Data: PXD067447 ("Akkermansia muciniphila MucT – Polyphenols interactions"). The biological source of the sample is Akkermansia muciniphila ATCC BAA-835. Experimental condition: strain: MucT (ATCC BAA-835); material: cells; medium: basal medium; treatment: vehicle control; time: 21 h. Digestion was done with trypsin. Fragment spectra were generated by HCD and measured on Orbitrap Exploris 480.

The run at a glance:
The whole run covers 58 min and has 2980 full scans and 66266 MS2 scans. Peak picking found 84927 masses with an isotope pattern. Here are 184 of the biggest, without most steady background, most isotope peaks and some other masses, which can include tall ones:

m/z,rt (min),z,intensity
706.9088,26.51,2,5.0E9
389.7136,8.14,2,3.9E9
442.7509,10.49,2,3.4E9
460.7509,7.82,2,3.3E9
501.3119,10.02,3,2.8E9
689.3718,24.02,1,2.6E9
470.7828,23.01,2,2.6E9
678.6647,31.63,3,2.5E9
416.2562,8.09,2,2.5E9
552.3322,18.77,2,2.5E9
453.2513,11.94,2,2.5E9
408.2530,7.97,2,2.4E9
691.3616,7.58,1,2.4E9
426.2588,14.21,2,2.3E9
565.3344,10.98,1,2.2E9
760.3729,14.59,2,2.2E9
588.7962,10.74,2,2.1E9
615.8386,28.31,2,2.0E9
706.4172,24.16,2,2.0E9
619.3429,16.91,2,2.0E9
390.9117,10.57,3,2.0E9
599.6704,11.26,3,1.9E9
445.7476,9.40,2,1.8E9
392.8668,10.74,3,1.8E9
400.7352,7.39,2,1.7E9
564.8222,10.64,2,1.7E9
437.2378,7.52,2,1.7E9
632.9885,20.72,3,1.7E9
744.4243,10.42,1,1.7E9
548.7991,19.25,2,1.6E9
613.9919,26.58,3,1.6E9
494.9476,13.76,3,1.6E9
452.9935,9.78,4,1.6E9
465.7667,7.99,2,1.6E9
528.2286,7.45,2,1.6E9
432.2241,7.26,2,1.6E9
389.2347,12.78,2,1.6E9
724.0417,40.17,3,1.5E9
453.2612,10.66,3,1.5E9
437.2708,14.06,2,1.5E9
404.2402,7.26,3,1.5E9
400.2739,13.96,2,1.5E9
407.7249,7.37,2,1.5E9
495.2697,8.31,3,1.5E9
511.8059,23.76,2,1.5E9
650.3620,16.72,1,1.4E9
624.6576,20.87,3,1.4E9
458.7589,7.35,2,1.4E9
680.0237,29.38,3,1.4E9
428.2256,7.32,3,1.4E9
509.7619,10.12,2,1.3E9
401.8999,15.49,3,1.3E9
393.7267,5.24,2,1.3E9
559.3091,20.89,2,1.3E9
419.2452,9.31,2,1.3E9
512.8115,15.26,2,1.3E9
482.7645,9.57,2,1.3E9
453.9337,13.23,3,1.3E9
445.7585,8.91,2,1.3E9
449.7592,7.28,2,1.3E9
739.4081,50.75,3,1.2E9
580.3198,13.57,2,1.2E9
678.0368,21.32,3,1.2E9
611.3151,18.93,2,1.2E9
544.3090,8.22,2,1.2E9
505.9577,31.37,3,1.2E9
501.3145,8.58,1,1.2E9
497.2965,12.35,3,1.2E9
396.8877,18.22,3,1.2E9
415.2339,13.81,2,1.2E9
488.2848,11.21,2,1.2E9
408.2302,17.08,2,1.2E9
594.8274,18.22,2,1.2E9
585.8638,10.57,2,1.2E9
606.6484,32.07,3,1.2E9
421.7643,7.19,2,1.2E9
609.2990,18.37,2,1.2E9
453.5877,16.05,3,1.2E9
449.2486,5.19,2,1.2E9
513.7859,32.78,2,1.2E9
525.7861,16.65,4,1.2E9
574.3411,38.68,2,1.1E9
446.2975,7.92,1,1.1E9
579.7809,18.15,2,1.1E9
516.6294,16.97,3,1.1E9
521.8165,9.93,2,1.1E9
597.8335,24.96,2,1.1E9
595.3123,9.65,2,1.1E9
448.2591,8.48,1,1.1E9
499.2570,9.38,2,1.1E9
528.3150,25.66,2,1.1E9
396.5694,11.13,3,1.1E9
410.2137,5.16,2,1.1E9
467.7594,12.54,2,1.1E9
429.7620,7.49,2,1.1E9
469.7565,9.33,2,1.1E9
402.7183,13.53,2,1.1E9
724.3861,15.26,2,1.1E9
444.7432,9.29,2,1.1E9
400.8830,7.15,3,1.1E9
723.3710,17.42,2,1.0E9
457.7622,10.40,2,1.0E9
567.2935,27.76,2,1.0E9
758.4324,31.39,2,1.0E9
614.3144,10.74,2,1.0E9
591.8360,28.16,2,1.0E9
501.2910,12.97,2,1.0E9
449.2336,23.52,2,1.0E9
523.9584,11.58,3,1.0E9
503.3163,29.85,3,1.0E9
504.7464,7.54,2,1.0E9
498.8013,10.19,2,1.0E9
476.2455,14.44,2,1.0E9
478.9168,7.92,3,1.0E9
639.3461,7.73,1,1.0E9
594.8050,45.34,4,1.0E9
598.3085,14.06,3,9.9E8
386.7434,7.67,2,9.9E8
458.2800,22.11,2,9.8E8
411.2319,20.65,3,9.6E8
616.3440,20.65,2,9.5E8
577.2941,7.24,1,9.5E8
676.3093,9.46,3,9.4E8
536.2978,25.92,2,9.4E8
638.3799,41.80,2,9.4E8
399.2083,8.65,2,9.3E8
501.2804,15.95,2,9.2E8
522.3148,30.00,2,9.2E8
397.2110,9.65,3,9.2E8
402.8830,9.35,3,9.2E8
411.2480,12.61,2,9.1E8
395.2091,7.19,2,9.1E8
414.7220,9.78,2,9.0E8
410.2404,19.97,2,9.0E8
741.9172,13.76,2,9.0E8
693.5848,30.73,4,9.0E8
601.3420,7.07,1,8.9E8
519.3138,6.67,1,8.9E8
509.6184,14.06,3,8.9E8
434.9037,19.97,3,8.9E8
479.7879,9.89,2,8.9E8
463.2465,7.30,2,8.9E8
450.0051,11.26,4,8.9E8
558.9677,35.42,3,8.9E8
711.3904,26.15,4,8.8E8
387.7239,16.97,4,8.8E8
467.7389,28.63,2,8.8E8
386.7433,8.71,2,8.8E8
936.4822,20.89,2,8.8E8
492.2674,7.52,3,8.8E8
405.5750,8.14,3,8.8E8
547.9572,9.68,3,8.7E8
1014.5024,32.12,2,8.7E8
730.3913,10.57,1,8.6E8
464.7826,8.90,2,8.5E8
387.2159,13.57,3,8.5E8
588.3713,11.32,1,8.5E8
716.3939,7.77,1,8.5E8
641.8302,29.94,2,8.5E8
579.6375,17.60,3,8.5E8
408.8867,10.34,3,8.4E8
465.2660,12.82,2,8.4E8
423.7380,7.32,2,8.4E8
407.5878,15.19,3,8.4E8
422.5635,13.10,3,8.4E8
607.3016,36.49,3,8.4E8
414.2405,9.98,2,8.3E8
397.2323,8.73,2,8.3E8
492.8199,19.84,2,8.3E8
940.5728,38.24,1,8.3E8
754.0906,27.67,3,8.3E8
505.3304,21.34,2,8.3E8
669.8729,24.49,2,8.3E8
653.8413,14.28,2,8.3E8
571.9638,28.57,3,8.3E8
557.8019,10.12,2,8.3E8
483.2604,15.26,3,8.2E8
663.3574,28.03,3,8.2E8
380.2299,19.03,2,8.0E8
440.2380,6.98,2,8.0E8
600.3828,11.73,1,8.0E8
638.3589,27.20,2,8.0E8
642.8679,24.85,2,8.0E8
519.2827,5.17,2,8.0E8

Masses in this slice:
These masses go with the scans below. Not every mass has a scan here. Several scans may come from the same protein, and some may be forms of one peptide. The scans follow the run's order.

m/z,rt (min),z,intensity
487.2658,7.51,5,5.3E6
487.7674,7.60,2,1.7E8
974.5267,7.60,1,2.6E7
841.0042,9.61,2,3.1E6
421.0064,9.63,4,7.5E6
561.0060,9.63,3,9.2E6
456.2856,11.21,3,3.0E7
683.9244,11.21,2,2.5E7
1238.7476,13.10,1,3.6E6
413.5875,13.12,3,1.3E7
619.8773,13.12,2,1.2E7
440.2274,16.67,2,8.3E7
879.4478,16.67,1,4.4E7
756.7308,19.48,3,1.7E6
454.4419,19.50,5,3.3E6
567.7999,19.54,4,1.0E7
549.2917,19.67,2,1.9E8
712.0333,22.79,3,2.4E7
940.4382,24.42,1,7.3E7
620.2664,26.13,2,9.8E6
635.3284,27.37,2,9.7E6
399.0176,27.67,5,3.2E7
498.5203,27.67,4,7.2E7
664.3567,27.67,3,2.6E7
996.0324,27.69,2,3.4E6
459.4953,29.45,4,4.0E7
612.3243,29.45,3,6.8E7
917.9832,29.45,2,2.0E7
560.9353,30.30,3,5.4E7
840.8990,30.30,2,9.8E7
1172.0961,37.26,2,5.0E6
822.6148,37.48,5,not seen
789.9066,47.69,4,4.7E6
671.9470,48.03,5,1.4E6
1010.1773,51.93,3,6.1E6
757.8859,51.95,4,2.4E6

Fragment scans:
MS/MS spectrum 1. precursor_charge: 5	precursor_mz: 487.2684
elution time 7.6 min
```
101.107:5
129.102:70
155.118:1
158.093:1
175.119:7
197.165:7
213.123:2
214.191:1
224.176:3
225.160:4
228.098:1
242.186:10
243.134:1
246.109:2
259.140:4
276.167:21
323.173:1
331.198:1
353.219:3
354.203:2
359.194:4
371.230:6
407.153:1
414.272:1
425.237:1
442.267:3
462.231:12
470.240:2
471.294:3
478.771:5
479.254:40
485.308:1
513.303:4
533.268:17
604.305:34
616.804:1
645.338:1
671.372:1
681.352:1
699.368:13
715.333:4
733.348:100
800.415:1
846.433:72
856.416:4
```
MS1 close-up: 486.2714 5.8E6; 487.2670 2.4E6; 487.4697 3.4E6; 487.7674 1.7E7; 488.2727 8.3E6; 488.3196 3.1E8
Candidate: IVGATRTPEEYLKKLEAAGETR 0.90
From: Thioredoxin domain (Amuc_1841, B2UN47)
Ion assignments: 733.348: y7; 846.433: y8; 479.254: y9-NH3²⁺; 604.305: y6; 276.167: y2; 533.268: y5; 462.231: y4; 242.186: a3; 175.119: y1; 371.230: int. KLE; 101.107: imm(K); 715.333: y7-H2O; 259.140: y2-NH3; 442.267: b5; 353.219: int. KLE-H2O; 243.134: int. LE; 158.093: y1-NH3; 414.272: a5

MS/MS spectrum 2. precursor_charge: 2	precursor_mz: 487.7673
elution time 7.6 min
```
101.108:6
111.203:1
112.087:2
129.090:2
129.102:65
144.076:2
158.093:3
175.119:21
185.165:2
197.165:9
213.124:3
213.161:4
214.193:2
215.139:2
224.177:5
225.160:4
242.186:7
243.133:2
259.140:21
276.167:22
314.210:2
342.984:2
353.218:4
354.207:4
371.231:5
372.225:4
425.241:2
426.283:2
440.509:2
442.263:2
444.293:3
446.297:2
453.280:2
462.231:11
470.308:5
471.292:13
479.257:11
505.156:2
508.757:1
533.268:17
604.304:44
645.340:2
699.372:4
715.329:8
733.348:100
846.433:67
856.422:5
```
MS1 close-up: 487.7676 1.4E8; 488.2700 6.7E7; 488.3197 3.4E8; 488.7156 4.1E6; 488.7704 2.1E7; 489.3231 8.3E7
Relative to scan 1, the neutral mass is about 1457.79 Da lighter. Recurring here: scan 1's y1, y2, y4, y5, y6, y7 and y8.
Candidate: KLEAAGETR 0.99
From: Thioredoxin domain (Amuc_1841, B2UN47)
Ion assignments: 733.348: y7; 846.433: y8; 604.304: y6; 276.167: y2; 175.119: y1; 259.140: y2-NH3; 533.268: y5; 462.231: y4; 479.257: prec-NH3²⁺; 242.186: b2; 101.108: a1; 224.177: b2-H2O; 371.231: b3; 699.372: b7; 225.160: b2-NH3; 354.207: b3-NH3; 353.218: b3-H2O; 213.124: b4-NH3²⁺; 158.093: y1-NH3; 215.139: int. LE-CO; 425.241: b4-NH3; 214.193: a2; 442.263: b4; 112.087: imm(R-NH3); 243.133: int. LE

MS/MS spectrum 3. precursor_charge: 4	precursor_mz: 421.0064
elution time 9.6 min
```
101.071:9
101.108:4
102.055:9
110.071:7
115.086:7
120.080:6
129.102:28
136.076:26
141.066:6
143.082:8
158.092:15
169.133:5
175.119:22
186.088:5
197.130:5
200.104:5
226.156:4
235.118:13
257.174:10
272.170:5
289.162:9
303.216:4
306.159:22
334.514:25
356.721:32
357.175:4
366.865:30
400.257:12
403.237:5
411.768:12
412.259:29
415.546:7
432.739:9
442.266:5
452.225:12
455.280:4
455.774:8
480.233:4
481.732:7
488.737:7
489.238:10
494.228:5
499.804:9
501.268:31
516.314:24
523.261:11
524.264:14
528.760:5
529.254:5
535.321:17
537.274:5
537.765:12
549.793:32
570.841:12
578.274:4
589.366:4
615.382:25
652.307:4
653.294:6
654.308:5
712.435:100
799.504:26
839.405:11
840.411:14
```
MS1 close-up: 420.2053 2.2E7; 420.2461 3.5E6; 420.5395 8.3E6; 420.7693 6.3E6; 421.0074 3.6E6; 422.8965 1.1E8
Candidate: LKEAVAAAQPLKGKEK 0.90
From: Thioredoxin domain (Amuc_1841, B2UN47)
Ion assignments: 129.102: y1-H2O; 799.504: y7; 535.321: y10²⁺; 400.257: y7²⁺; 570.841: y11²⁺; 499.804: y9²⁺; 102.055: imm(E); 101.071: imm(Q); 455.774: y8-NH3²⁺; 442.266: b4; 197.130: y5³⁺; 101.108: imm(K); 455.280: y8-H2O²⁺; 589.366: y5

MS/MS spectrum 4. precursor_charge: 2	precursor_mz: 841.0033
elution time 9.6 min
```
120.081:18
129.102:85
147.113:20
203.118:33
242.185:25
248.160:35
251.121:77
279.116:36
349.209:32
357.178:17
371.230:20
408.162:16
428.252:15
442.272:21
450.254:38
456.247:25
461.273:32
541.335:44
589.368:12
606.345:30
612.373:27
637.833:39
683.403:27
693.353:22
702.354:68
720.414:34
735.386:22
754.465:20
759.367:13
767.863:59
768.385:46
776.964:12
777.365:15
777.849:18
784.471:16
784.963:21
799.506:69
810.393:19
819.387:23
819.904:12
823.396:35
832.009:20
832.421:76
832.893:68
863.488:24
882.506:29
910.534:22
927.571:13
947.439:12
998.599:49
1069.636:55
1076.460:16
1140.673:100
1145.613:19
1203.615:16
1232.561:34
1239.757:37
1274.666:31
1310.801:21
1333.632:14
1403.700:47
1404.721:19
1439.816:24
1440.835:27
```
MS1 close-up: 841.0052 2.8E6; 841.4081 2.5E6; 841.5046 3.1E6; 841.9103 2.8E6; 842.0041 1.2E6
Same neutral mass as scan 3, in a different charge state and at about the same time. The peaks in common include that scan's b4, y5 and y7.
Candidate: LKEAVAAAQPLKGKEK 0.99
From: Thioredoxin domain (Amuc_1841, B2UN47)
Ion assignments: 1140.673: y11; 129.102: y1-H2O; 799.506: y7; 1069.636: y10; 998.599: y9; 541.335: b5; 1239.757: y12; 720.414: y14²⁺; 461.273: y4; 882.506: b9; 612.373: b6; 683.403: b7; 242.185: b2; 1439.816: y14; 910.534: y8-NH3; 1310.801: y13; 442.272: b4; 147.113: y1; 371.230: b3; 832.009: prec-H2O²⁺; 784.471: y15²⁺; 428.252: int. KEAV; 927.571: y8; 589.368: y5

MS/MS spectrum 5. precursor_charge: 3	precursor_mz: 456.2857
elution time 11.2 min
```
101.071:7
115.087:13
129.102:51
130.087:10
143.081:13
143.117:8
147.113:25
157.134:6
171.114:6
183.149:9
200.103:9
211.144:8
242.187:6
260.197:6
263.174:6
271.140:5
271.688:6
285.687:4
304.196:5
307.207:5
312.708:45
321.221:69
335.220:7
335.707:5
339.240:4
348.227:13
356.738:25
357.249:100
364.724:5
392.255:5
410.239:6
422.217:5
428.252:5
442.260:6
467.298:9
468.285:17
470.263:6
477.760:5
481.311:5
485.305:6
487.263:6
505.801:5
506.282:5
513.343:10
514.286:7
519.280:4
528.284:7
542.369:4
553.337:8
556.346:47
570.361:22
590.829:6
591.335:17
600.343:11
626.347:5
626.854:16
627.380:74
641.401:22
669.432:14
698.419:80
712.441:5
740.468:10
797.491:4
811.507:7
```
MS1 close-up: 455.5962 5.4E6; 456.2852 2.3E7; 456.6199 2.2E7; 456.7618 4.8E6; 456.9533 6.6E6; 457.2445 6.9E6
Candidate: KLKEAVAAAQPLK 0.99
From: Thioredoxin domain (Amuc_1841, B2UN47)
Ion assignments: 357.249: y3; 698.419: y7; 627.380: y6; 129.102: y1-H2O; 556.346: y5; 147.113: y1; 570.361: b5; 468.285: y4-NH3; 669.432: b6; 115.087: int. AA-CO; 143.081: int. AA; 740.468: b7; 130.087: y1-NH3; 200.103: int. AQ; 183.149: int. PL-CO; 467.298: y4-H2O; 553.337: b5-NH3; 143.117: int. AV-CO; 211.144: int. PL; 101.071: imm(Q); 811.507: b8; 335.220: b6²⁺; 242.187: b2; 260.197: y2; 410.239: int. AQPL; 485.305: y4; 171.114: int. AV; 428.252: int. KEAV; 481.311: b4-H2O; 505.801: b10²⁺; 271.140: int. AAQ; 797.491: y8; 339.240: y3-H2O; 542.369: a5; 285.687: b5²⁺

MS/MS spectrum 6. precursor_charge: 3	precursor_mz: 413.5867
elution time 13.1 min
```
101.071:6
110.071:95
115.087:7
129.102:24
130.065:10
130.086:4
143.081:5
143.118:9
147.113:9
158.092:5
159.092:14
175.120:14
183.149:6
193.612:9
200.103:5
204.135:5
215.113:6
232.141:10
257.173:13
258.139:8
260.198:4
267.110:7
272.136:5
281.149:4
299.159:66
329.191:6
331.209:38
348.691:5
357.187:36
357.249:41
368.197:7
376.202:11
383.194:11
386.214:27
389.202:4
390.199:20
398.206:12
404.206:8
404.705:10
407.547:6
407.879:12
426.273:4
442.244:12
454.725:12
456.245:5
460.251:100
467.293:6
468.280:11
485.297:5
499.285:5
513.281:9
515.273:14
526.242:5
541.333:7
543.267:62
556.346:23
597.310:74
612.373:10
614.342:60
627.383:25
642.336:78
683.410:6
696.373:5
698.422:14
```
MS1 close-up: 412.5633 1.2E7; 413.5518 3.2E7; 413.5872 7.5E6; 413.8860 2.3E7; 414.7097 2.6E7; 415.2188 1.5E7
Relative to scan 5, this peptide measures about 128.10 Da lighter. Recurring here: scan 5's y1, y2, y3, y5, y6 and y7. Shifted by that mass: that scan's b6 to 541.333 (b5 here), b7 to 612.373 (b6 here), b8 to 683.410 (b7 here).
Candidate: LKEAVAAAQPLK 0.90
From: Thioredoxin domain (Amuc_1841, B2UN47)
Ion assignments: 357.249: y3; 627.383: y6; 129.102: y1-H2O; 556.346: y5; 698.422: y7; 468.280: y4-NH3; 612.373: b6; 147.113: y1; 541.333: b5; 683.410: b7; 101.071: imm(Q); 499.285: y10²⁺; 130.086: y1-NH3; 260.198: y2
Probable co-eluting peptide: RAEWVHEVGR (3+, m/z 413.55): 175.120: y1; 232.141: y2; 331.209: y3; 357.187: b3; 460.251: y4; 543.267: b4; 597.310: y5; 642.336: b5

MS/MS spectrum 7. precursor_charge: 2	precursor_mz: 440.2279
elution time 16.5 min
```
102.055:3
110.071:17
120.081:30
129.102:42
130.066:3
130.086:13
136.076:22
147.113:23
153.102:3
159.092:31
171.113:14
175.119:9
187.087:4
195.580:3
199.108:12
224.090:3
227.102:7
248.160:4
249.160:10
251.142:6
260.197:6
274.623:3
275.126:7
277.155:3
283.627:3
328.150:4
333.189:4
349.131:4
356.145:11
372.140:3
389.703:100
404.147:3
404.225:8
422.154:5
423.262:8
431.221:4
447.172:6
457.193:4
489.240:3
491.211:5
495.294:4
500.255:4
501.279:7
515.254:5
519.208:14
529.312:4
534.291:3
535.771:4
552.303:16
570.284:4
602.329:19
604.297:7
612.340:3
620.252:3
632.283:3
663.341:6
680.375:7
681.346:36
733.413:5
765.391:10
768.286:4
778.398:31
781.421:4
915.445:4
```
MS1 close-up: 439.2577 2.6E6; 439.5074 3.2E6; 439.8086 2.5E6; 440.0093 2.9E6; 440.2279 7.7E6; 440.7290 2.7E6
Candidate: TPEEYLK 0.99
From: Thioredoxin domain (Amuc_1841, B2UN47)
Ion assignments: 389.703: y6²⁺; 129.102: y1-H2O; 681.346: y5; 778.398: y6; 147.113: y1; 136.076: imm(Y); 552.303: y4; 519.208: int. PEEY; 171.113: a2; 130.086: y1-NH3; 199.108: b2; 356.145: int. PEE; 249.160: int. YL-CO; 423.262: y3; 227.102: int. PE; 663.341: y5-H2O; 260.197: y2; 422.154: int. EEY; 431.221: prec-H2O²⁺; 328.150: b3; 457.193: b4; 102.055: imm(E); 534.291: y4-H2O; 404.147: int. EEY-H2O; 620.252: b5; 277.155: int. YL

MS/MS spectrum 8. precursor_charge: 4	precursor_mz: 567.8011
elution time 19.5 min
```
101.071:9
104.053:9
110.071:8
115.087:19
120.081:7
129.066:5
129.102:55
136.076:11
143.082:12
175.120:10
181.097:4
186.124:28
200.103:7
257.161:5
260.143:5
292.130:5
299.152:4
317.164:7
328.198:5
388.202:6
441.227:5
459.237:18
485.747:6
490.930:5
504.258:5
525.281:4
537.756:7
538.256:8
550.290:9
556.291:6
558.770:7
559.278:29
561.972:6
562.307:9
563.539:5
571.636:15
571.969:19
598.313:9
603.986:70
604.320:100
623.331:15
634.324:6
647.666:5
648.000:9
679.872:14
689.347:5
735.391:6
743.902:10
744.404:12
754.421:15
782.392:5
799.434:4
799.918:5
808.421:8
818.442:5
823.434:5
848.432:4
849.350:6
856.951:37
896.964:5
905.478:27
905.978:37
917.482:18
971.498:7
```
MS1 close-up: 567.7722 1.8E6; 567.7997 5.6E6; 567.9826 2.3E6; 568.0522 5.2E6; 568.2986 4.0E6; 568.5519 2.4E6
Candidate: AAGKMPPEQLKFHEELMRR 0.99
From: Thioredoxin domain (Amuc_1841, B2UN47)
Ion assignments: 604.320: y14³⁺ iso1; 603.986: y14³⁺; 856.951: y13²⁺; 905.978: y14²⁺ iso1; 559.278: y8²⁺; 186.124: int. GK; 905.478: y14²⁺; 115.087: a2; 571.969: y13³⁺ iso1; 459.237: b5; 623.331: y9²⁺; 571.636: y13³⁺; 679.872: y10²⁺; 143.082: b2; 744.404: y11²⁺ iso1; 743.902: y11²⁺; 175.120: y1; 101.071: imm(Q); 104.053: imm(M); 648.000: y15³⁺ iso1; 110.071: imm(H); 808.421: y12²⁺; 120.081: imm(F); 317.164: int. GKM; 200.103: b3; 485.747: y7²⁺; 735.391: y11-NH3²⁺; 556.291: b6; 388.202: int. AGKM; 647.666: y15³⁺; 260.143: int. KM; 441.227: b5-H2O; 328.198: b4; 563.539: prec-NH3⁴⁺; 257.161: int. AGK; 896.964: y14-NH3²⁺; 799.918: y12-NH3²⁺; 129.066: int. AG; 782.392: b8; 848.432: y13-NH3²⁺

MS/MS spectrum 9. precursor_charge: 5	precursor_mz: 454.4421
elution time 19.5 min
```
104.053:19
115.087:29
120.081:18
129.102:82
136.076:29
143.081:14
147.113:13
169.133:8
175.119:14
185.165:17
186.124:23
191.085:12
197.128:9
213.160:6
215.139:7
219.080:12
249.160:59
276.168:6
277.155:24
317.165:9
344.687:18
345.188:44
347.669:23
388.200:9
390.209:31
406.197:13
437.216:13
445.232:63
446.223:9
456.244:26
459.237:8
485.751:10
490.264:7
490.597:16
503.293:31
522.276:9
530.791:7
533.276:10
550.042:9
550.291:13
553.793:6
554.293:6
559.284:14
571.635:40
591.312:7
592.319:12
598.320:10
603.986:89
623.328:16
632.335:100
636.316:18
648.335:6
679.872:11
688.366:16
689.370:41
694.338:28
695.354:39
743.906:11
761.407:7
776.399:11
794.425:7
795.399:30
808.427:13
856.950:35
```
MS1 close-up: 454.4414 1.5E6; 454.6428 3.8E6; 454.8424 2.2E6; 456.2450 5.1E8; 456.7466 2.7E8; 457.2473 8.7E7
The same neutral mass as scan 8, in a different charge state and at about the same time. Recurring here: that scan's y8²⁺, y9²⁺, y10²⁺, y11²⁺, y12²⁺, y13²⁺, y13³⁺ and y14³⁺.
Candidate: AAGKMPPEQLKFHEELMRR 0.99
From: Thioredoxin domain (Amuc_1841, B2UN47)
Ion assignments: 603.986: y14³⁺; 445.232: y3-NH3; 571.635: y13³⁺; 856.950: y13²⁺; 115.087: a2; 104.053: imm(M); 120.081: imm(F); 636.316: b7-NH3; 623.328: y9²⁺; 559.284: y8²⁺; 143.081: b2; 175.119: y1; 808.427: y12²⁺; 679.872: y10²⁺; 743.906: y11²⁺; 485.751: y7²⁺; 317.165: int. GKM; 522.276: b14³⁺; 388.200: int. AGKM; 459.237: b5
Probable co-eluting peptide: LYELGGTR (2+, m/z 454.75): 276.168: y2; 277.155: b2; 390.209: y4; 406.197: b3; 503.293: y5; 632.335: y6; 795.399: y7

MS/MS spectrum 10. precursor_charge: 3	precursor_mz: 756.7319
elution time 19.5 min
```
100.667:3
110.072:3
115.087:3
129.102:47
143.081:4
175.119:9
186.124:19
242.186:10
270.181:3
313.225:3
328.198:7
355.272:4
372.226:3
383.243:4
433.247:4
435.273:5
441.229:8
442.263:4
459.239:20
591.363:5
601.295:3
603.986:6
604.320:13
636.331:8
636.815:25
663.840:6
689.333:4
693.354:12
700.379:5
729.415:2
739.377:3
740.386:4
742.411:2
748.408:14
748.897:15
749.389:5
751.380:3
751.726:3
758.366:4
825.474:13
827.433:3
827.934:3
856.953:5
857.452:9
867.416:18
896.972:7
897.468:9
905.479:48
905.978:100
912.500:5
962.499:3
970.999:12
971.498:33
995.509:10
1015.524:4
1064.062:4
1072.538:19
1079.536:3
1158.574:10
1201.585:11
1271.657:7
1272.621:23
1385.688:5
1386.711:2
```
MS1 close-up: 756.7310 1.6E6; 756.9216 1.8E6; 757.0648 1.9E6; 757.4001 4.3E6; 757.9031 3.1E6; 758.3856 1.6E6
The same neutral mass as scan 9, in a different charge state and at about the same time. Shared peaks include scan 9's b2, b5, y1 and y13²⁺.
Candidate: AAGKMPPEQLKFHEELMRR 0.90
From: Thioredoxin domain (Amuc_1841, B2UN47)
Ion assignments: 905.978: y14²⁺ iso1; 905.479: y14²⁺; 459.239: b5; 970.999: y15²⁺; 175.119: y1; 857.452: y13²⁺ iso1; 897.468: y14-NH3²⁺ iso1; 441.229: b5-H2O; 896.972: y14-NH3²⁺; 328.198: b4; 856.953: y13²⁺; 143.081: b2; 115.087: a2; 110.072: imm(H); 962.499: y15-NH3²⁺

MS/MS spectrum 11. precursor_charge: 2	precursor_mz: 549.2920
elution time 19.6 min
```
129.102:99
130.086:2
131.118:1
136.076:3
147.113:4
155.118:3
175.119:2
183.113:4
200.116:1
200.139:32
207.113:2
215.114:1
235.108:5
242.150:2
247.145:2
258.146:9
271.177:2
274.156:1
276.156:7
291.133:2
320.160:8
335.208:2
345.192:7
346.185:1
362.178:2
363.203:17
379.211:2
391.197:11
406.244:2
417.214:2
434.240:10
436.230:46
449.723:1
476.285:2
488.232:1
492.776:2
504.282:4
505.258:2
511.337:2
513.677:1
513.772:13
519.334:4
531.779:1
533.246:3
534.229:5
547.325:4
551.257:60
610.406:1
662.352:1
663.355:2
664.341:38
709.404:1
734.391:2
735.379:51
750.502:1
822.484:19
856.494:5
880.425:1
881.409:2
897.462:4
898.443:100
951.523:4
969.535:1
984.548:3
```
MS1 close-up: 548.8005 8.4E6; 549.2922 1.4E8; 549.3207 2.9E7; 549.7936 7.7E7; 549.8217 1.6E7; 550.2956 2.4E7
Candidate: KAYGPFSAEK 0.35
Ion assignments: 898.443: y8; 129.102: y1-H2O; 735.379: y7; 664.341: b6; 200.139: b2; 363.203: b3; 258.146: y2-H2O; 345.192: b3-H2O; 276.156: y2; 235.108: int. AY; 183.113: b2-NH3; 147.113: y1; 136.076: imm(Y); 881.409: y8-NH3; 335.208: a3; 207.113: int. AY-CO; 130.086: y1-NH3; 449.723: y8²⁺; 880.425: y8-H2O
Probable co-eluting peptide: AKYAINGFGR (2+, m/z 548.80): 175.119: y1; 379.211: y3; 434.240: b4; 436.230: y4; 547.325: b5; 663.355: y6; 734.391: y7; 897.462: y8

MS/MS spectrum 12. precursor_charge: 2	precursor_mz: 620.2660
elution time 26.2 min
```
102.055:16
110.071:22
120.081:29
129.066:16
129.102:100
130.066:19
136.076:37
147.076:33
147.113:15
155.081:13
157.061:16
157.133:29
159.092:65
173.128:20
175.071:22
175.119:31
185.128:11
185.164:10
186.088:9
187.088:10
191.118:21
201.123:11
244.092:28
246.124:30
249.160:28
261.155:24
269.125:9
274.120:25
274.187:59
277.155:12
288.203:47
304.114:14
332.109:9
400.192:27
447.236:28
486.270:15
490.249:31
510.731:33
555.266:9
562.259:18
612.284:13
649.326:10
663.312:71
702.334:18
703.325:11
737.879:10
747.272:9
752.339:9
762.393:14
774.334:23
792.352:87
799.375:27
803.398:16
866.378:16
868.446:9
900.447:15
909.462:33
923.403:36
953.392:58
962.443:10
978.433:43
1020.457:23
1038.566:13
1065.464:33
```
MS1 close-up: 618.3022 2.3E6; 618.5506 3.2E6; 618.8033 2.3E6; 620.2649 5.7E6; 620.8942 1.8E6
Candidate: SSSWETDWNK 0.99
From: Thioredoxin domain (Amuc_1841, B2UN47)
Ion assignments: 129.102: y1-H2O; 792.352: y6; 663.312: y5; 159.092: imm(W); 978.433: y7; 147.076: a2; 1065.464: y8; 447.236: y3; 244.092: b3-H2O; 261.155: y2; 774.334: y6-H2O; 175.071: b2; 562.259: y4; 157.061: b2-H2O; 102.055: imm(E); 147.113: y1

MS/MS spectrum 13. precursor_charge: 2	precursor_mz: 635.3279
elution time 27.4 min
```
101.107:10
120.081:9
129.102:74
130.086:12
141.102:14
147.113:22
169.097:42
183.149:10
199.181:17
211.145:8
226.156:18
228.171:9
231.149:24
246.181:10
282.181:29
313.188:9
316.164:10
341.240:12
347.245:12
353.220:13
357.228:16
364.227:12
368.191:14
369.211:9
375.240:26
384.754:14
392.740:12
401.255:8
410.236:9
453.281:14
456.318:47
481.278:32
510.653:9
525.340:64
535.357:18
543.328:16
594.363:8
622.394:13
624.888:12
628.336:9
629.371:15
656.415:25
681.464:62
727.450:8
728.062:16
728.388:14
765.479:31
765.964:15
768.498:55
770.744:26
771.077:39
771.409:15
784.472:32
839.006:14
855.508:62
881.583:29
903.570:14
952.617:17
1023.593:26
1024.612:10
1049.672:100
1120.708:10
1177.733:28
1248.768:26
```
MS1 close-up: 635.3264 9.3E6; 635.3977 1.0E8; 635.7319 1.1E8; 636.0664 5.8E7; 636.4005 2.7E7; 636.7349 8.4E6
Candidate: KNIFDTDAFAK 0.60
From: Thioredoxin domain (Amuc_1841, B2UN47), if the peptide is right
Ion assignments: 129.102: y1-H2O; 147.113: y1; 130.086: y1-NH3; 101.107: a1; 120.081: imm(F)
Probable co-eluting peptide: KVFPAIAGAPALSPKPLVK (3+, m/z 635.40): 228.171: b2; 246.181: y2; 375.240: b3; 456.318: y4; 543.328: b5; 656.415: b6; 681.464: y6; 727.450: b7; 768.498: y7; 784.472: b8; 855.508: b9; 881.583: y8; 952.617: y9; 1023.593: b11; 1049.672: y10; 1120.708: y11; 1177.733: y12; 1248.768: y13

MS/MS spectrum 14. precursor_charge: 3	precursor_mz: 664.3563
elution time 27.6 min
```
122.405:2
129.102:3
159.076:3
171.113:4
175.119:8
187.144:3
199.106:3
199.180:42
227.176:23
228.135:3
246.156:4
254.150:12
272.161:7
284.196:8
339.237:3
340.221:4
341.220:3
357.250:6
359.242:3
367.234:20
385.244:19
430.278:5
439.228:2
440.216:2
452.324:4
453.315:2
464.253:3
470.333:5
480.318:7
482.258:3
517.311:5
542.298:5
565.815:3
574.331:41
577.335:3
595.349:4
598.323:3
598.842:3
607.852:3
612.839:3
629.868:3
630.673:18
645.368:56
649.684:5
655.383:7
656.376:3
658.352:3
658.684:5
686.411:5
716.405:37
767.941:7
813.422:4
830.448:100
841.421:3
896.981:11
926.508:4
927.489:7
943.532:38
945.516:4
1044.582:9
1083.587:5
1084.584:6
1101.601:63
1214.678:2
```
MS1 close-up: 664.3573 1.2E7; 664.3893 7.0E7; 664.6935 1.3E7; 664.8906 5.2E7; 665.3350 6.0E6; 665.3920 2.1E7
Candidate: TPEEYLKKLEAAGETRR 0.90
From: Thioredoxin domain (Amuc_1841, B2UN47)
Ion assignments: 630.673: y16³⁺; 896.981: y15²⁺; 175.119: y1; 767.941: y13²⁺; 1084.584: b9-H2O; 658.684: prec-NH3³⁺; 686.411: y12²⁺; 171.113: a2; 945.516: y16²⁺; 658.352: prec-H2O³⁺; 199.106: b2; 598.323: y15³⁺; 565.815: y10²⁺; 629.868: y11²⁺
Probable co-eluting peptide: LLGTINAAGSALAR (2+, m/z 664.39): 227.176: b2; 246.156: y2; 284.196: b3; 359.242: y3; 385.244: b4; 430.278: y4; 517.311: y5; 574.331: y6; 645.368: y7; 716.405: y8; 830.448: y9; 943.532: y10; 1044.582: y11; 1101.601: y12

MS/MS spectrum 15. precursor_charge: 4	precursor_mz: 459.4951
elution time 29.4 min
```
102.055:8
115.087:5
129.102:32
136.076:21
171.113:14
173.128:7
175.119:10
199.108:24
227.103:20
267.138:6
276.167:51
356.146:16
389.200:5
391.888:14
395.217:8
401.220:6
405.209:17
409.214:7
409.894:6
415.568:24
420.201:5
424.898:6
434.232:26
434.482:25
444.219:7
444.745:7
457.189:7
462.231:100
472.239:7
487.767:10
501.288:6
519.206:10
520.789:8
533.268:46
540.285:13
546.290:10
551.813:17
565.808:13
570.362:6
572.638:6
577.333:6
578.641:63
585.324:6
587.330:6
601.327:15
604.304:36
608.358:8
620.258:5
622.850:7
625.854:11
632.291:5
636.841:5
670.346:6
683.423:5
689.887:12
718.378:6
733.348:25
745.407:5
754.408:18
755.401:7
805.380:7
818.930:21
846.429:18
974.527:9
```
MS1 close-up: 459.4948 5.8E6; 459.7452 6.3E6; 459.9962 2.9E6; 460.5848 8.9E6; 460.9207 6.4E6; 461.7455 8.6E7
Against scan 14, the neutral mass is about 156.10 Da lighter. The peaks in common include scan 14's b2 and y1. Moved by the same mass, divided by the ion's charge: that scan's y10²⁺ to 487.767 (y9²⁺ here), y12²⁺ to 608.358 (y11²⁺ here), y13²⁺ to 689.887 (y12²⁺ here), y15²⁺ to 818.930 (y14²⁺ here), y15³⁺ to 546.290 (y14³⁺ here).
Candidate: TPEEYLKKLEAAGETR 0.99
From: Thioredoxin domain (Amuc_1841, B2UN47)
Ion assignments: 462.231: y4; 578.641: y15³⁺; 276.167: y2; 533.268: y5; 604.304: y6; 434.232: y15⁴⁺; 434.482: y15⁴⁺ iso1; 199.108: b2; 136.076: imm(Y); 818.930: y14²⁺; 227.103: int. PE; 846.429: y8; 754.408: y13²⁺; 551.813: b9²⁺; 405.209: y3; 356.146: int. PEE; 171.113: a2; 689.887: y12²⁺; 487.767: y9²⁺; 519.206: int. PEEY; 175.119: y1; 546.290: y14³⁺; 974.527: y9; 102.055: imm(E); 608.358: y11²⁺; 444.219: y4-H2O; 457.189: b4; 267.138: y5²⁺; 745.407: y13-H2O²⁺; 632.291: int. PEEYL; 620.258: b5

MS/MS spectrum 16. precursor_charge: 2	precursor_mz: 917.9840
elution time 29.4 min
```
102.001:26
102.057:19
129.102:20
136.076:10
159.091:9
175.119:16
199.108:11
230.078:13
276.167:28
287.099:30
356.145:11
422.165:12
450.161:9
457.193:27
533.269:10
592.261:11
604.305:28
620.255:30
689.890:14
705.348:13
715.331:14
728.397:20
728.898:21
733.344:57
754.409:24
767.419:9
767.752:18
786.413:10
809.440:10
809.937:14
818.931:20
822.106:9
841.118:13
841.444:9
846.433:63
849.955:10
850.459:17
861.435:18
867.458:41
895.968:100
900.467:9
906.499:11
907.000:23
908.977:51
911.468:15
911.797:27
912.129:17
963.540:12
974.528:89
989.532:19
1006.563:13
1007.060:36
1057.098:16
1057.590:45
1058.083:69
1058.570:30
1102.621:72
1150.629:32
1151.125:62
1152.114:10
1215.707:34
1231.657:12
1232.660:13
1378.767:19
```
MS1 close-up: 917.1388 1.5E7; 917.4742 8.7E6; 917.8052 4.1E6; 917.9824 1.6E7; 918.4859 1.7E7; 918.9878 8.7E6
Same neutral mass as scan 15, at another charge and at about the same time. Recurring here: that scan's y2, y5, y6, y8, y9, y12²⁺, y13²⁺ and y14²⁺.
Candidate: TPEEYLKKLEAAGETR 0.99
From: Thioredoxin domain (Amuc_1841, B2UN47)
Ion assignments: 974.528: y9; 1102.621: b9; 846.433: y8; 733.344: b6; 908.977: prec-H2O²⁺; 867.458: y15²⁺; 1215.707: y11; 620.255: b5; 604.305: y6; 276.167: y2; 457.193: b4; 754.409: y13²⁺; 818.931: y14²⁺; 1378.767: y12; 989.532: b8; 102.057: imm(E); 861.435: b7; 175.119: y1; 689.890: y12²⁺; 715.331: b6-H2O; 1232.660: b10 iso1; 705.348: a6; 1231.657: b10; 592.261: a5; 356.145: int. PEE; 199.108: b2; 136.076: imm(Y); 533.269: y5

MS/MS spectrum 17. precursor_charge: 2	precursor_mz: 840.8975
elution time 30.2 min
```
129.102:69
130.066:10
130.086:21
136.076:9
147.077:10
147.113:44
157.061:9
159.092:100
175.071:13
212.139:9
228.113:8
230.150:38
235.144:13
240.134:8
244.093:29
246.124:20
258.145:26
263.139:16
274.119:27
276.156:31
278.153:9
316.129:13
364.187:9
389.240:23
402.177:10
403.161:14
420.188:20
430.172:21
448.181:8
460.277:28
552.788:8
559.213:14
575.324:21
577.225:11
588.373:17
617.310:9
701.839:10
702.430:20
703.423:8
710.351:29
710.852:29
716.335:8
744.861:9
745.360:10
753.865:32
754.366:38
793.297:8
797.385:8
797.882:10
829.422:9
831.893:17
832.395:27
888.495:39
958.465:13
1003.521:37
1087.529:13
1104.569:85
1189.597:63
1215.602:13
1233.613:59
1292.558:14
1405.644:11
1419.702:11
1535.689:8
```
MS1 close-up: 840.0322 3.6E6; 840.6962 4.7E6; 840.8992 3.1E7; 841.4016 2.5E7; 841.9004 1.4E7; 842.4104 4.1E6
Relative to scan 12, this peptide measures about 441.26 Da heavier. The peaks in common include that scan's b2 and y1. Shifted by that mass: that scan's y3 to 888.495 (y7 here), y4 to 1003.521 (y8 here), y5 to 1104.569 (y9 here), y6 to 1233.613 (y10 here), y7 to 1419.702 (y11 here).
Candidate: SSSWETDWNKALEK 0.99
From: Thioredoxin domain (Amuc_1841, B2UN47)
Ion assignments: 159.092: imm(W); 1104.569: y9; 129.102: y1-H2O; 1233.613: y10; 147.113: y1; 888.495: y7; 754.366: y12²⁺ iso1; 1003.521: y8; 753.865: y12²⁺; 276.156: y2; 710.852: y11²⁺ iso1; 710.351: y11²⁺; 244.093: b3-H2O; 460.277: y4; 832.395: prec-H2O²⁺ iso1; 274.119: int. SW; 258.145: y2-H2O; 389.240: y3; 430.172: b4-H2O; 130.086: y1-NH3; 246.124: int. SW-CO; 420.188: a4; 588.373: y5; 831.893: prec-H2O²⁺; 559.213: b5-H2O; 403.161: int. SWE; 1292.558: b11; 316.129: int. WE; 175.071: b2; 1215.602: y10-H2O; 577.225: b5; 1405.644: b12; 1419.702: y11; 745.360: y12-H2O²⁺ iso1; 147.077: a2; 797.882: y13²⁺ iso1; 701.839: y11-NH3²⁺; 744.861: y12-H2O²⁺; 157.061: b2-H2O; 617.310: y10²⁺; 552.788: y9²⁺; 448.181: b4; 797.385: y13²⁺; 793.297: b7

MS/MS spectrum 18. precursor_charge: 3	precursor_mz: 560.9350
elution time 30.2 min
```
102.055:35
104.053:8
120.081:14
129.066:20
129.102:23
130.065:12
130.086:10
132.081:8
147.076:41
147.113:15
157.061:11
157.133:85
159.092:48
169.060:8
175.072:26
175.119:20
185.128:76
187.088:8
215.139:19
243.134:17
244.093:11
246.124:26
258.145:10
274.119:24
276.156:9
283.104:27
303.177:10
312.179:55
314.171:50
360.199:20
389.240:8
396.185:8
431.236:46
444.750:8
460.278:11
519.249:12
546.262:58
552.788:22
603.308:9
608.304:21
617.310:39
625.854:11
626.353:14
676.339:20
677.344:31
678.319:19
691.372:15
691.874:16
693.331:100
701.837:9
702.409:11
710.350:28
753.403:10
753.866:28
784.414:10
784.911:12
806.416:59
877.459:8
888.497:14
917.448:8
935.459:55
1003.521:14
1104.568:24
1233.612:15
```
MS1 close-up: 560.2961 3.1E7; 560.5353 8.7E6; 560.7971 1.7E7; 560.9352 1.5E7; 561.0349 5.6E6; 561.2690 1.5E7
Same neutral mass as scan 17, in a different charge state and at about the same time. Shared peaks include that scan's y7, y8, y9, y9²⁺, y10, y10²⁺, y11²⁺ and y12²⁺.
Candidate: SSSWETDWNKALEK 0.99
From: Thioredoxin domain (Amuc_1841, B2UN47)
Ion assignments: 314.171: int. ALE; 159.092: imm(W); 147.076: a2; 617.310: y10²⁺; 102.055: imm(E); 753.866: y12²⁺; 710.350: y11²⁺; 175.072: b2; 1104.568: y9; 129.102: y1-H2O; 552.788: y9²⁺; 608.304: y10-H2O²⁺; 1233.612: y10; 147.113: y1; 888.497: y7; 1003.521: y8; 157.061: b2-H2O; 244.093: b3-H2O; 702.409: y6; 460.278: y4; 258.145: y2-H2O; 130.086: y1-NH3; 276.156: y2; 701.837: y11-NH3²⁺; 389.240: y3; 444.750: y7²⁺

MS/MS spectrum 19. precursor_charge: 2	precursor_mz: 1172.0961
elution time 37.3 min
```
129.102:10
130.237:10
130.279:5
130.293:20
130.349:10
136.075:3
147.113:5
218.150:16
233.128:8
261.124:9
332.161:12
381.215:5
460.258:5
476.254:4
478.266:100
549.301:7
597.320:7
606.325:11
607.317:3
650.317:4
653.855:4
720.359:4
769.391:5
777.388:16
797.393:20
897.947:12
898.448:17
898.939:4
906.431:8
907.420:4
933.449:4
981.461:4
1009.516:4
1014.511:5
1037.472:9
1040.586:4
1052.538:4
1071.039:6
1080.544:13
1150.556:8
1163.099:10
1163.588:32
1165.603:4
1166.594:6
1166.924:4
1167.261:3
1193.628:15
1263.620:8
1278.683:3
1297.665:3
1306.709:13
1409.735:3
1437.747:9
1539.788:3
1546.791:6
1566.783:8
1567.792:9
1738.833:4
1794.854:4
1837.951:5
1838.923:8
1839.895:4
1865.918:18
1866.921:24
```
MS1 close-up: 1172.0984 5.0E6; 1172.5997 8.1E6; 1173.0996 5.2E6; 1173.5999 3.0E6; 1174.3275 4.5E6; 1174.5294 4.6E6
Candidate: RYGVSSFPSVLLMEGNGAPYAK 0.99
From: Thioredoxin domain (Amuc_1841, B2UN47)
Ion assignments: 478.266: y4; 1163.588: prec-NH3²⁺; 1866.921: b18 iso1; 797.393: b7; 1865.918: b18; 898.448: b17²⁺ iso1; 218.150: y2; 777.388: y8; 1193.628: b11; 1306.709: b12; 1080.544: b10; 332.161: int. SFP; 897.947: b17²⁺; 606.325: y6; 129.102: y1-H2O; 1163.099: prec-H2O²⁺; 1437.747: b13; 261.124: int. PY; 1567.792: b14 iso1; 1037.472: y10; 1150.556: y11; 906.431: y9; 1566.783: b14; 233.128: int. PY-CO; 1263.620: y12; 549.301: y5; 597.320: b11²⁺; 1546.791: y15; 460.258: y4-H2O; 381.215: y3; 147.113: y1; 981.461: b9; 653.855: b12²⁺; 476.254: b4; 650.317: b6; 720.359: y7; 1794.854: b17; 933.449: b18²⁺; 136.075: imm(Y)

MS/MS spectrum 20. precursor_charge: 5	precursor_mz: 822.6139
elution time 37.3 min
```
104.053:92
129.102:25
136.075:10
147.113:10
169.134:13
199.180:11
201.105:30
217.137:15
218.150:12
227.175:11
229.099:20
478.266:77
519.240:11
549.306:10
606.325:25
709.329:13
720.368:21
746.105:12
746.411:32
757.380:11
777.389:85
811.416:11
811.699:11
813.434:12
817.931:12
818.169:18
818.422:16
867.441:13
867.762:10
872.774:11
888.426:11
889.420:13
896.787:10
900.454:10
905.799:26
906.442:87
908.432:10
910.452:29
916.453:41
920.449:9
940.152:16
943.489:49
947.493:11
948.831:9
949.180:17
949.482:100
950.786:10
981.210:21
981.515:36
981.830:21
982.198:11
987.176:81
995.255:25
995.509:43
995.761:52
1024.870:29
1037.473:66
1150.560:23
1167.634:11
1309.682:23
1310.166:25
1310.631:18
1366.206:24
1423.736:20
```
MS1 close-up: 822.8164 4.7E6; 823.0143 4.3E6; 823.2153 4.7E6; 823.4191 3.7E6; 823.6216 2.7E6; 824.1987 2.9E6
Relative to scan 19, this peptide measures about 1765.86 Da heavier. Recurring here: that scan's y2, y4, y5, y6, y7, y8, y10 and y11.
Candidate: MPPEQLKFHEELMRRYGVSSFPSVLLMEGNGAPYAK 0.90
From: Thioredoxin domain (Amuc_1841, B2UN47)
Ion assignments: 949.482: b24³⁺; 104.053: imm(M); 777.389: y8; 987.176: b25³⁺; 478.266: y4; 1037.473: y10; 916.453: b23³⁺; 201.105: a2; 1024.870: b26³⁺; 129.102: y1-H2O; 606.325: y6; 1150.560: y11; 720.368: y7; 229.099: b2; 218.150: y2; 227.175: int. LL; 199.180: int. LL-CO; 519.240: y10²⁺; 888.426: y9-H2O; 147.113: y1; 136.075: imm(Y); 549.306: y5

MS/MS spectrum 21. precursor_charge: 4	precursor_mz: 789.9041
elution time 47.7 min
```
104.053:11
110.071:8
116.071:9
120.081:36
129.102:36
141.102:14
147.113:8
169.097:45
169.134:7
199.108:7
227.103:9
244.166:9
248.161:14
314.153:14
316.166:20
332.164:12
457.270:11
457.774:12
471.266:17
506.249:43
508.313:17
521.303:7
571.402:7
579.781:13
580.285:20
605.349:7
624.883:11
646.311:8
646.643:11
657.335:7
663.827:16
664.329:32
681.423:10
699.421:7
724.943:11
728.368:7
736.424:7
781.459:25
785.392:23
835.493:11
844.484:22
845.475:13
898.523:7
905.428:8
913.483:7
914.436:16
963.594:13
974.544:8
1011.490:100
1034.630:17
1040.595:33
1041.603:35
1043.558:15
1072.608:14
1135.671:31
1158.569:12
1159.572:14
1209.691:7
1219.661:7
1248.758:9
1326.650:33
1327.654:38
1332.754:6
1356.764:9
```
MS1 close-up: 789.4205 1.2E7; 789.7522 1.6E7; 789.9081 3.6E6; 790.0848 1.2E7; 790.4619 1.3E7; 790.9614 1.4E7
Candidate: KNIFDTDAFAKYAADHQFVLLELDFPK 0.50
From: Thioredoxin domain (Amuc_1841, B2UN47), if the peptide is right
Ion assignments: 1327.654: y23²⁺; 129.102: y1-H2O; 120.081: imm(F); 785.392: prec-H2O⁴⁺; 646.643: b17³⁺ iso1; 244.166: y2; 147.113: y1; 646.311: b17³⁺; 110.071: imm(H); 974.544: y8; 905.428: b8; 728.368: b19³⁺
Probable co-eluting peptide: MSLLTAKVLDFLTK (2+, m/z 790.46): 248.161: y2; 332.164: b3; 508.313: y4; 736.424: y6; 835.493: y7; 963.594: y8; 1034.630: y9; 1072.608: b10; 1135.671: y10; 1248.758: y11; 1332.754: b12

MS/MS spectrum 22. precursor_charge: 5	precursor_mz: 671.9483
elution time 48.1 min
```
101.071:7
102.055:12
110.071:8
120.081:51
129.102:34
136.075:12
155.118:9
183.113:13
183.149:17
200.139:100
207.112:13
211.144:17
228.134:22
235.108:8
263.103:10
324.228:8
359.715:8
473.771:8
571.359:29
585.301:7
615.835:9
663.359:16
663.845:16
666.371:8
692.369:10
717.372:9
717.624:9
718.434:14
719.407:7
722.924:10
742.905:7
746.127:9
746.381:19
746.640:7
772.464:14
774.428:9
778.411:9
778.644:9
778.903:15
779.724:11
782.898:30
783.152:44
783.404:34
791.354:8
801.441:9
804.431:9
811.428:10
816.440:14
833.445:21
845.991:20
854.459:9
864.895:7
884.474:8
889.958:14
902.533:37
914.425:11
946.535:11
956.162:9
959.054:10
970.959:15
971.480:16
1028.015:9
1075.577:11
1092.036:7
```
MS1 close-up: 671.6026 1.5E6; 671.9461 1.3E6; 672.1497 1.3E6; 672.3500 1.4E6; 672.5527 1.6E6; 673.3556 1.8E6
Candidate: NIFDTDAFAKYAADHQFVLLELDFPKAAGK 0.90
From: Thioredoxin domain (Amuc_1841, B2UN47)
Ion assignments: 200.139: a2; 120.081: imm(F); 129.102: y1-H2O; 571.359: y6; 228.134: b2; 833.445: y8; 102.055: imm(E); 136.075: imm(Y); 946.535: y9; 1075.577: y10; 811.428: y22³⁺; 956.162: y26³⁺; 359.715: y7²⁺; 110.071: imm(H); 473.771: y9²⁺; 101.071: imm(Q)

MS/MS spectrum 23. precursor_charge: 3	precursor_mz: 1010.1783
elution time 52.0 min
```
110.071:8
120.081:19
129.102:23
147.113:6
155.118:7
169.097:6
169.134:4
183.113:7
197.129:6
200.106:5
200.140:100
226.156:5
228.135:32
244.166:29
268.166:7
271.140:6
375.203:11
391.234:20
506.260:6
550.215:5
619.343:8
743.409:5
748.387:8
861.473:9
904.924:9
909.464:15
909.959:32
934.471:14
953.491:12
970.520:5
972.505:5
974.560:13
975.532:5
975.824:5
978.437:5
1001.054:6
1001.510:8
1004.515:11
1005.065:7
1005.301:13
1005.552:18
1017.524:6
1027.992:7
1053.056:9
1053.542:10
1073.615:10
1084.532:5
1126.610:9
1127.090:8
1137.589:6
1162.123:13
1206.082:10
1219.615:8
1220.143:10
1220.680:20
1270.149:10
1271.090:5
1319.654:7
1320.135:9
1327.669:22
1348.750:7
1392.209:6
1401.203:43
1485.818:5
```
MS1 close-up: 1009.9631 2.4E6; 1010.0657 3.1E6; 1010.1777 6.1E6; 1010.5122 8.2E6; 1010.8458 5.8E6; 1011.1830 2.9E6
Relative to scan 22, this peptide measures about 327.19 Da lighter. Recurring here: scan 22's b2. Moved by the same mass: scan 22's y6 to 244.166 (y2 here), y8 to 506.260 (y4 here), y9 to 619.343 (y5 here), y10 to 748.387 (y6 here).
Candidate: NIFDTDAFAKYAADHQFVLLELDFPK 0.99
From: Thioredoxin domain (Amuc_1841, B2UN47)
Ion assignments: 200.140: a2; 1401.203: y24²⁺; 228.135: b2; 244.166: y2; 129.102: y1-H2O; 1327.669: y23²⁺; 391.234: y3; 1220.680: y10; 120.081: imm(F); 934.471: y24³⁺; 1162.123: y20²⁺; 974.560: y8; 953.491: y16²⁺; 1004.515: prec-NH3³⁺; 375.203: b3; 1270.149: y22²⁺; 1073.615: y9; 1126.610: y19²⁺; 861.473: y7; 1053.056: y18²⁺; 904.924: b16²⁺; 1219.615: y21²⁺; 619.343: y5; 110.071: imm(H); 748.387: y6; 1027.992: b18²⁺; 1348.750: y11; 1319.654: b23²⁺; 1017.524: y17²⁺; 147.113: y1; 1392.209: y24-H2O²⁺; 506.260: y4; 1084.532: b19²⁺; 978.437: b17²⁺; 743.409: y12²⁺; 226.156: y2-H2O; 1485.818: y12

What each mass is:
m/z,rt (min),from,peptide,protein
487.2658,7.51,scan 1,IVGATRTPEEYLKKLEAAGETR,Thioredoxin domain (B2UN47)
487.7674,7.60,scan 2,KLEAAGETR,Thioredoxin domain (B2UN47)
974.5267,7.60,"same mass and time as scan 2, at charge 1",KLEAAGETR,Thioredoxin domain (B2UN47)
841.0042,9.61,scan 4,LKEAVAAAQPLKGKEK,Thioredoxin domain (B2UN47)
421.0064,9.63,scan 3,LKEAVAAAQPLKGKEK,Thioredoxin domain (B2UN47)
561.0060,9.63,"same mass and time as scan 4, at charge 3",LKEAVAAAQPLKGKEK,Thioredoxin domain (B2UN47)
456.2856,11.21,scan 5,KLKEAVAAAQPLK,Thioredoxin domain (B2UN47)
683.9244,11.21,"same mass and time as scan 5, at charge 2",KLKEAVAAAQPLK,Thioredoxin domain (B2UN47)
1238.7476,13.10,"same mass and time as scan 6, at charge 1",LKEAVAAAQPLK,Thioredoxin domain (B2UN47)
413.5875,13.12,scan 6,LKEAVAAAQPLK,Thioredoxin domain (B2UN47)
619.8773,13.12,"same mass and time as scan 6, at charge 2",LKEAVAAAQPLK,Thioredoxin domain (B2UN47)
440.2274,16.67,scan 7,TPEEYLK,Thioredoxin domain (B2UN47)
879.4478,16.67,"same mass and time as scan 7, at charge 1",TPEEYLK,Thioredoxin domain (B2UN47)
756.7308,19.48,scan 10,AAGKMPPEQLKFHEELMRR,Thioredoxin domain (B2UN47)
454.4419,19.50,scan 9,AAGKMPPEQLKFHEELMRR,Thioredoxin domain (B2UN47)
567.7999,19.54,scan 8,AAGKMPPEQLKFHEELMRR,Thioredoxin domain (B2UN47)
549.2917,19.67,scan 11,KAYGPFSAEK (only a guess),-
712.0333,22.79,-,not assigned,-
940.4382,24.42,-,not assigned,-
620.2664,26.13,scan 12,SSSWETDWNK,Thioredoxin domain (B2UN47)
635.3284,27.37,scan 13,KNIFDTDAFAK (uncertain),"Thioredoxin domain (B2UN47), if the peptide is right"
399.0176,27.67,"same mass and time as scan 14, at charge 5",TPEEYLKKLEAAGETRR,Thioredoxin domain (B2UN47)
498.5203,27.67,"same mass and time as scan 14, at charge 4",TPEEYLKKLEAAGETRR,Thioredoxin domain (B2UN47)
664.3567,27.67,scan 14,TPEEYLKKLEAAGETRR,Thioredoxin domain (B2UN47)
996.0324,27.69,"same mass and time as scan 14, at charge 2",TPEEYLKKLEAAGETRR,Thioredoxin domain (B2UN47)
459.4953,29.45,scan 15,TPEEYLKKLEAAGETR,Thioredoxin domain (B2UN47)
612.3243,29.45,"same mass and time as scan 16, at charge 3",TPEEYLKKLEAAGETR,Thioredoxin domain (B2UN47)
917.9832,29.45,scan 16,TPEEYLKKLEAAGETR,Thioredoxin domain (B2UN47)
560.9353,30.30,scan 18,SSSWETDWNKALEK,Thioredoxin domain (B2UN47)
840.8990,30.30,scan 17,SSSWETDWNKALEK,Thioredoxin domain (B2UN47)
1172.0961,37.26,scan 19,RYGVSSFPSVLLMEGNGAPYAK,Thioredoxin domain (B2UN47)
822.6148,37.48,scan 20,MPPEQLKFHEELMRRYGVSSFPSVLLMEGNGAPYAK,Thioredoxin domain (B2UN47)
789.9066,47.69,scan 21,KNIFDTDAFAKYAADHQFVLLELDFPK (uncertain),"Thioredoxin domain (B2UN47), if the peptide is right"
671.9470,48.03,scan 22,NIFDTDAFAKYAADHQFVLLELDFPKAAGK,Thioredoxin domain (B2UN47)
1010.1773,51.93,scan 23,NIFDTDAFAKYAADHQFVLLELDFPK,Thioredoxin domain (B2UN47)
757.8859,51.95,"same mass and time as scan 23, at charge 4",NIFDTDAFAKYAADHQFVLLELDFPK,Thioredoxin domain (B2UN47)

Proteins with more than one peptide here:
- Scans 1, 2, 3, 4, 5, 6, 7, 8, 9, 10, 12, 14, 15, 16, 17, 18, 19, 20, 22 and 23: 15 peptides of Thioredoxin domain (Amuc_1841, B2UN47). These scans cover residues 23-36 and 63-168 of its 314 residues. Scans 13 and 21 may belong here too.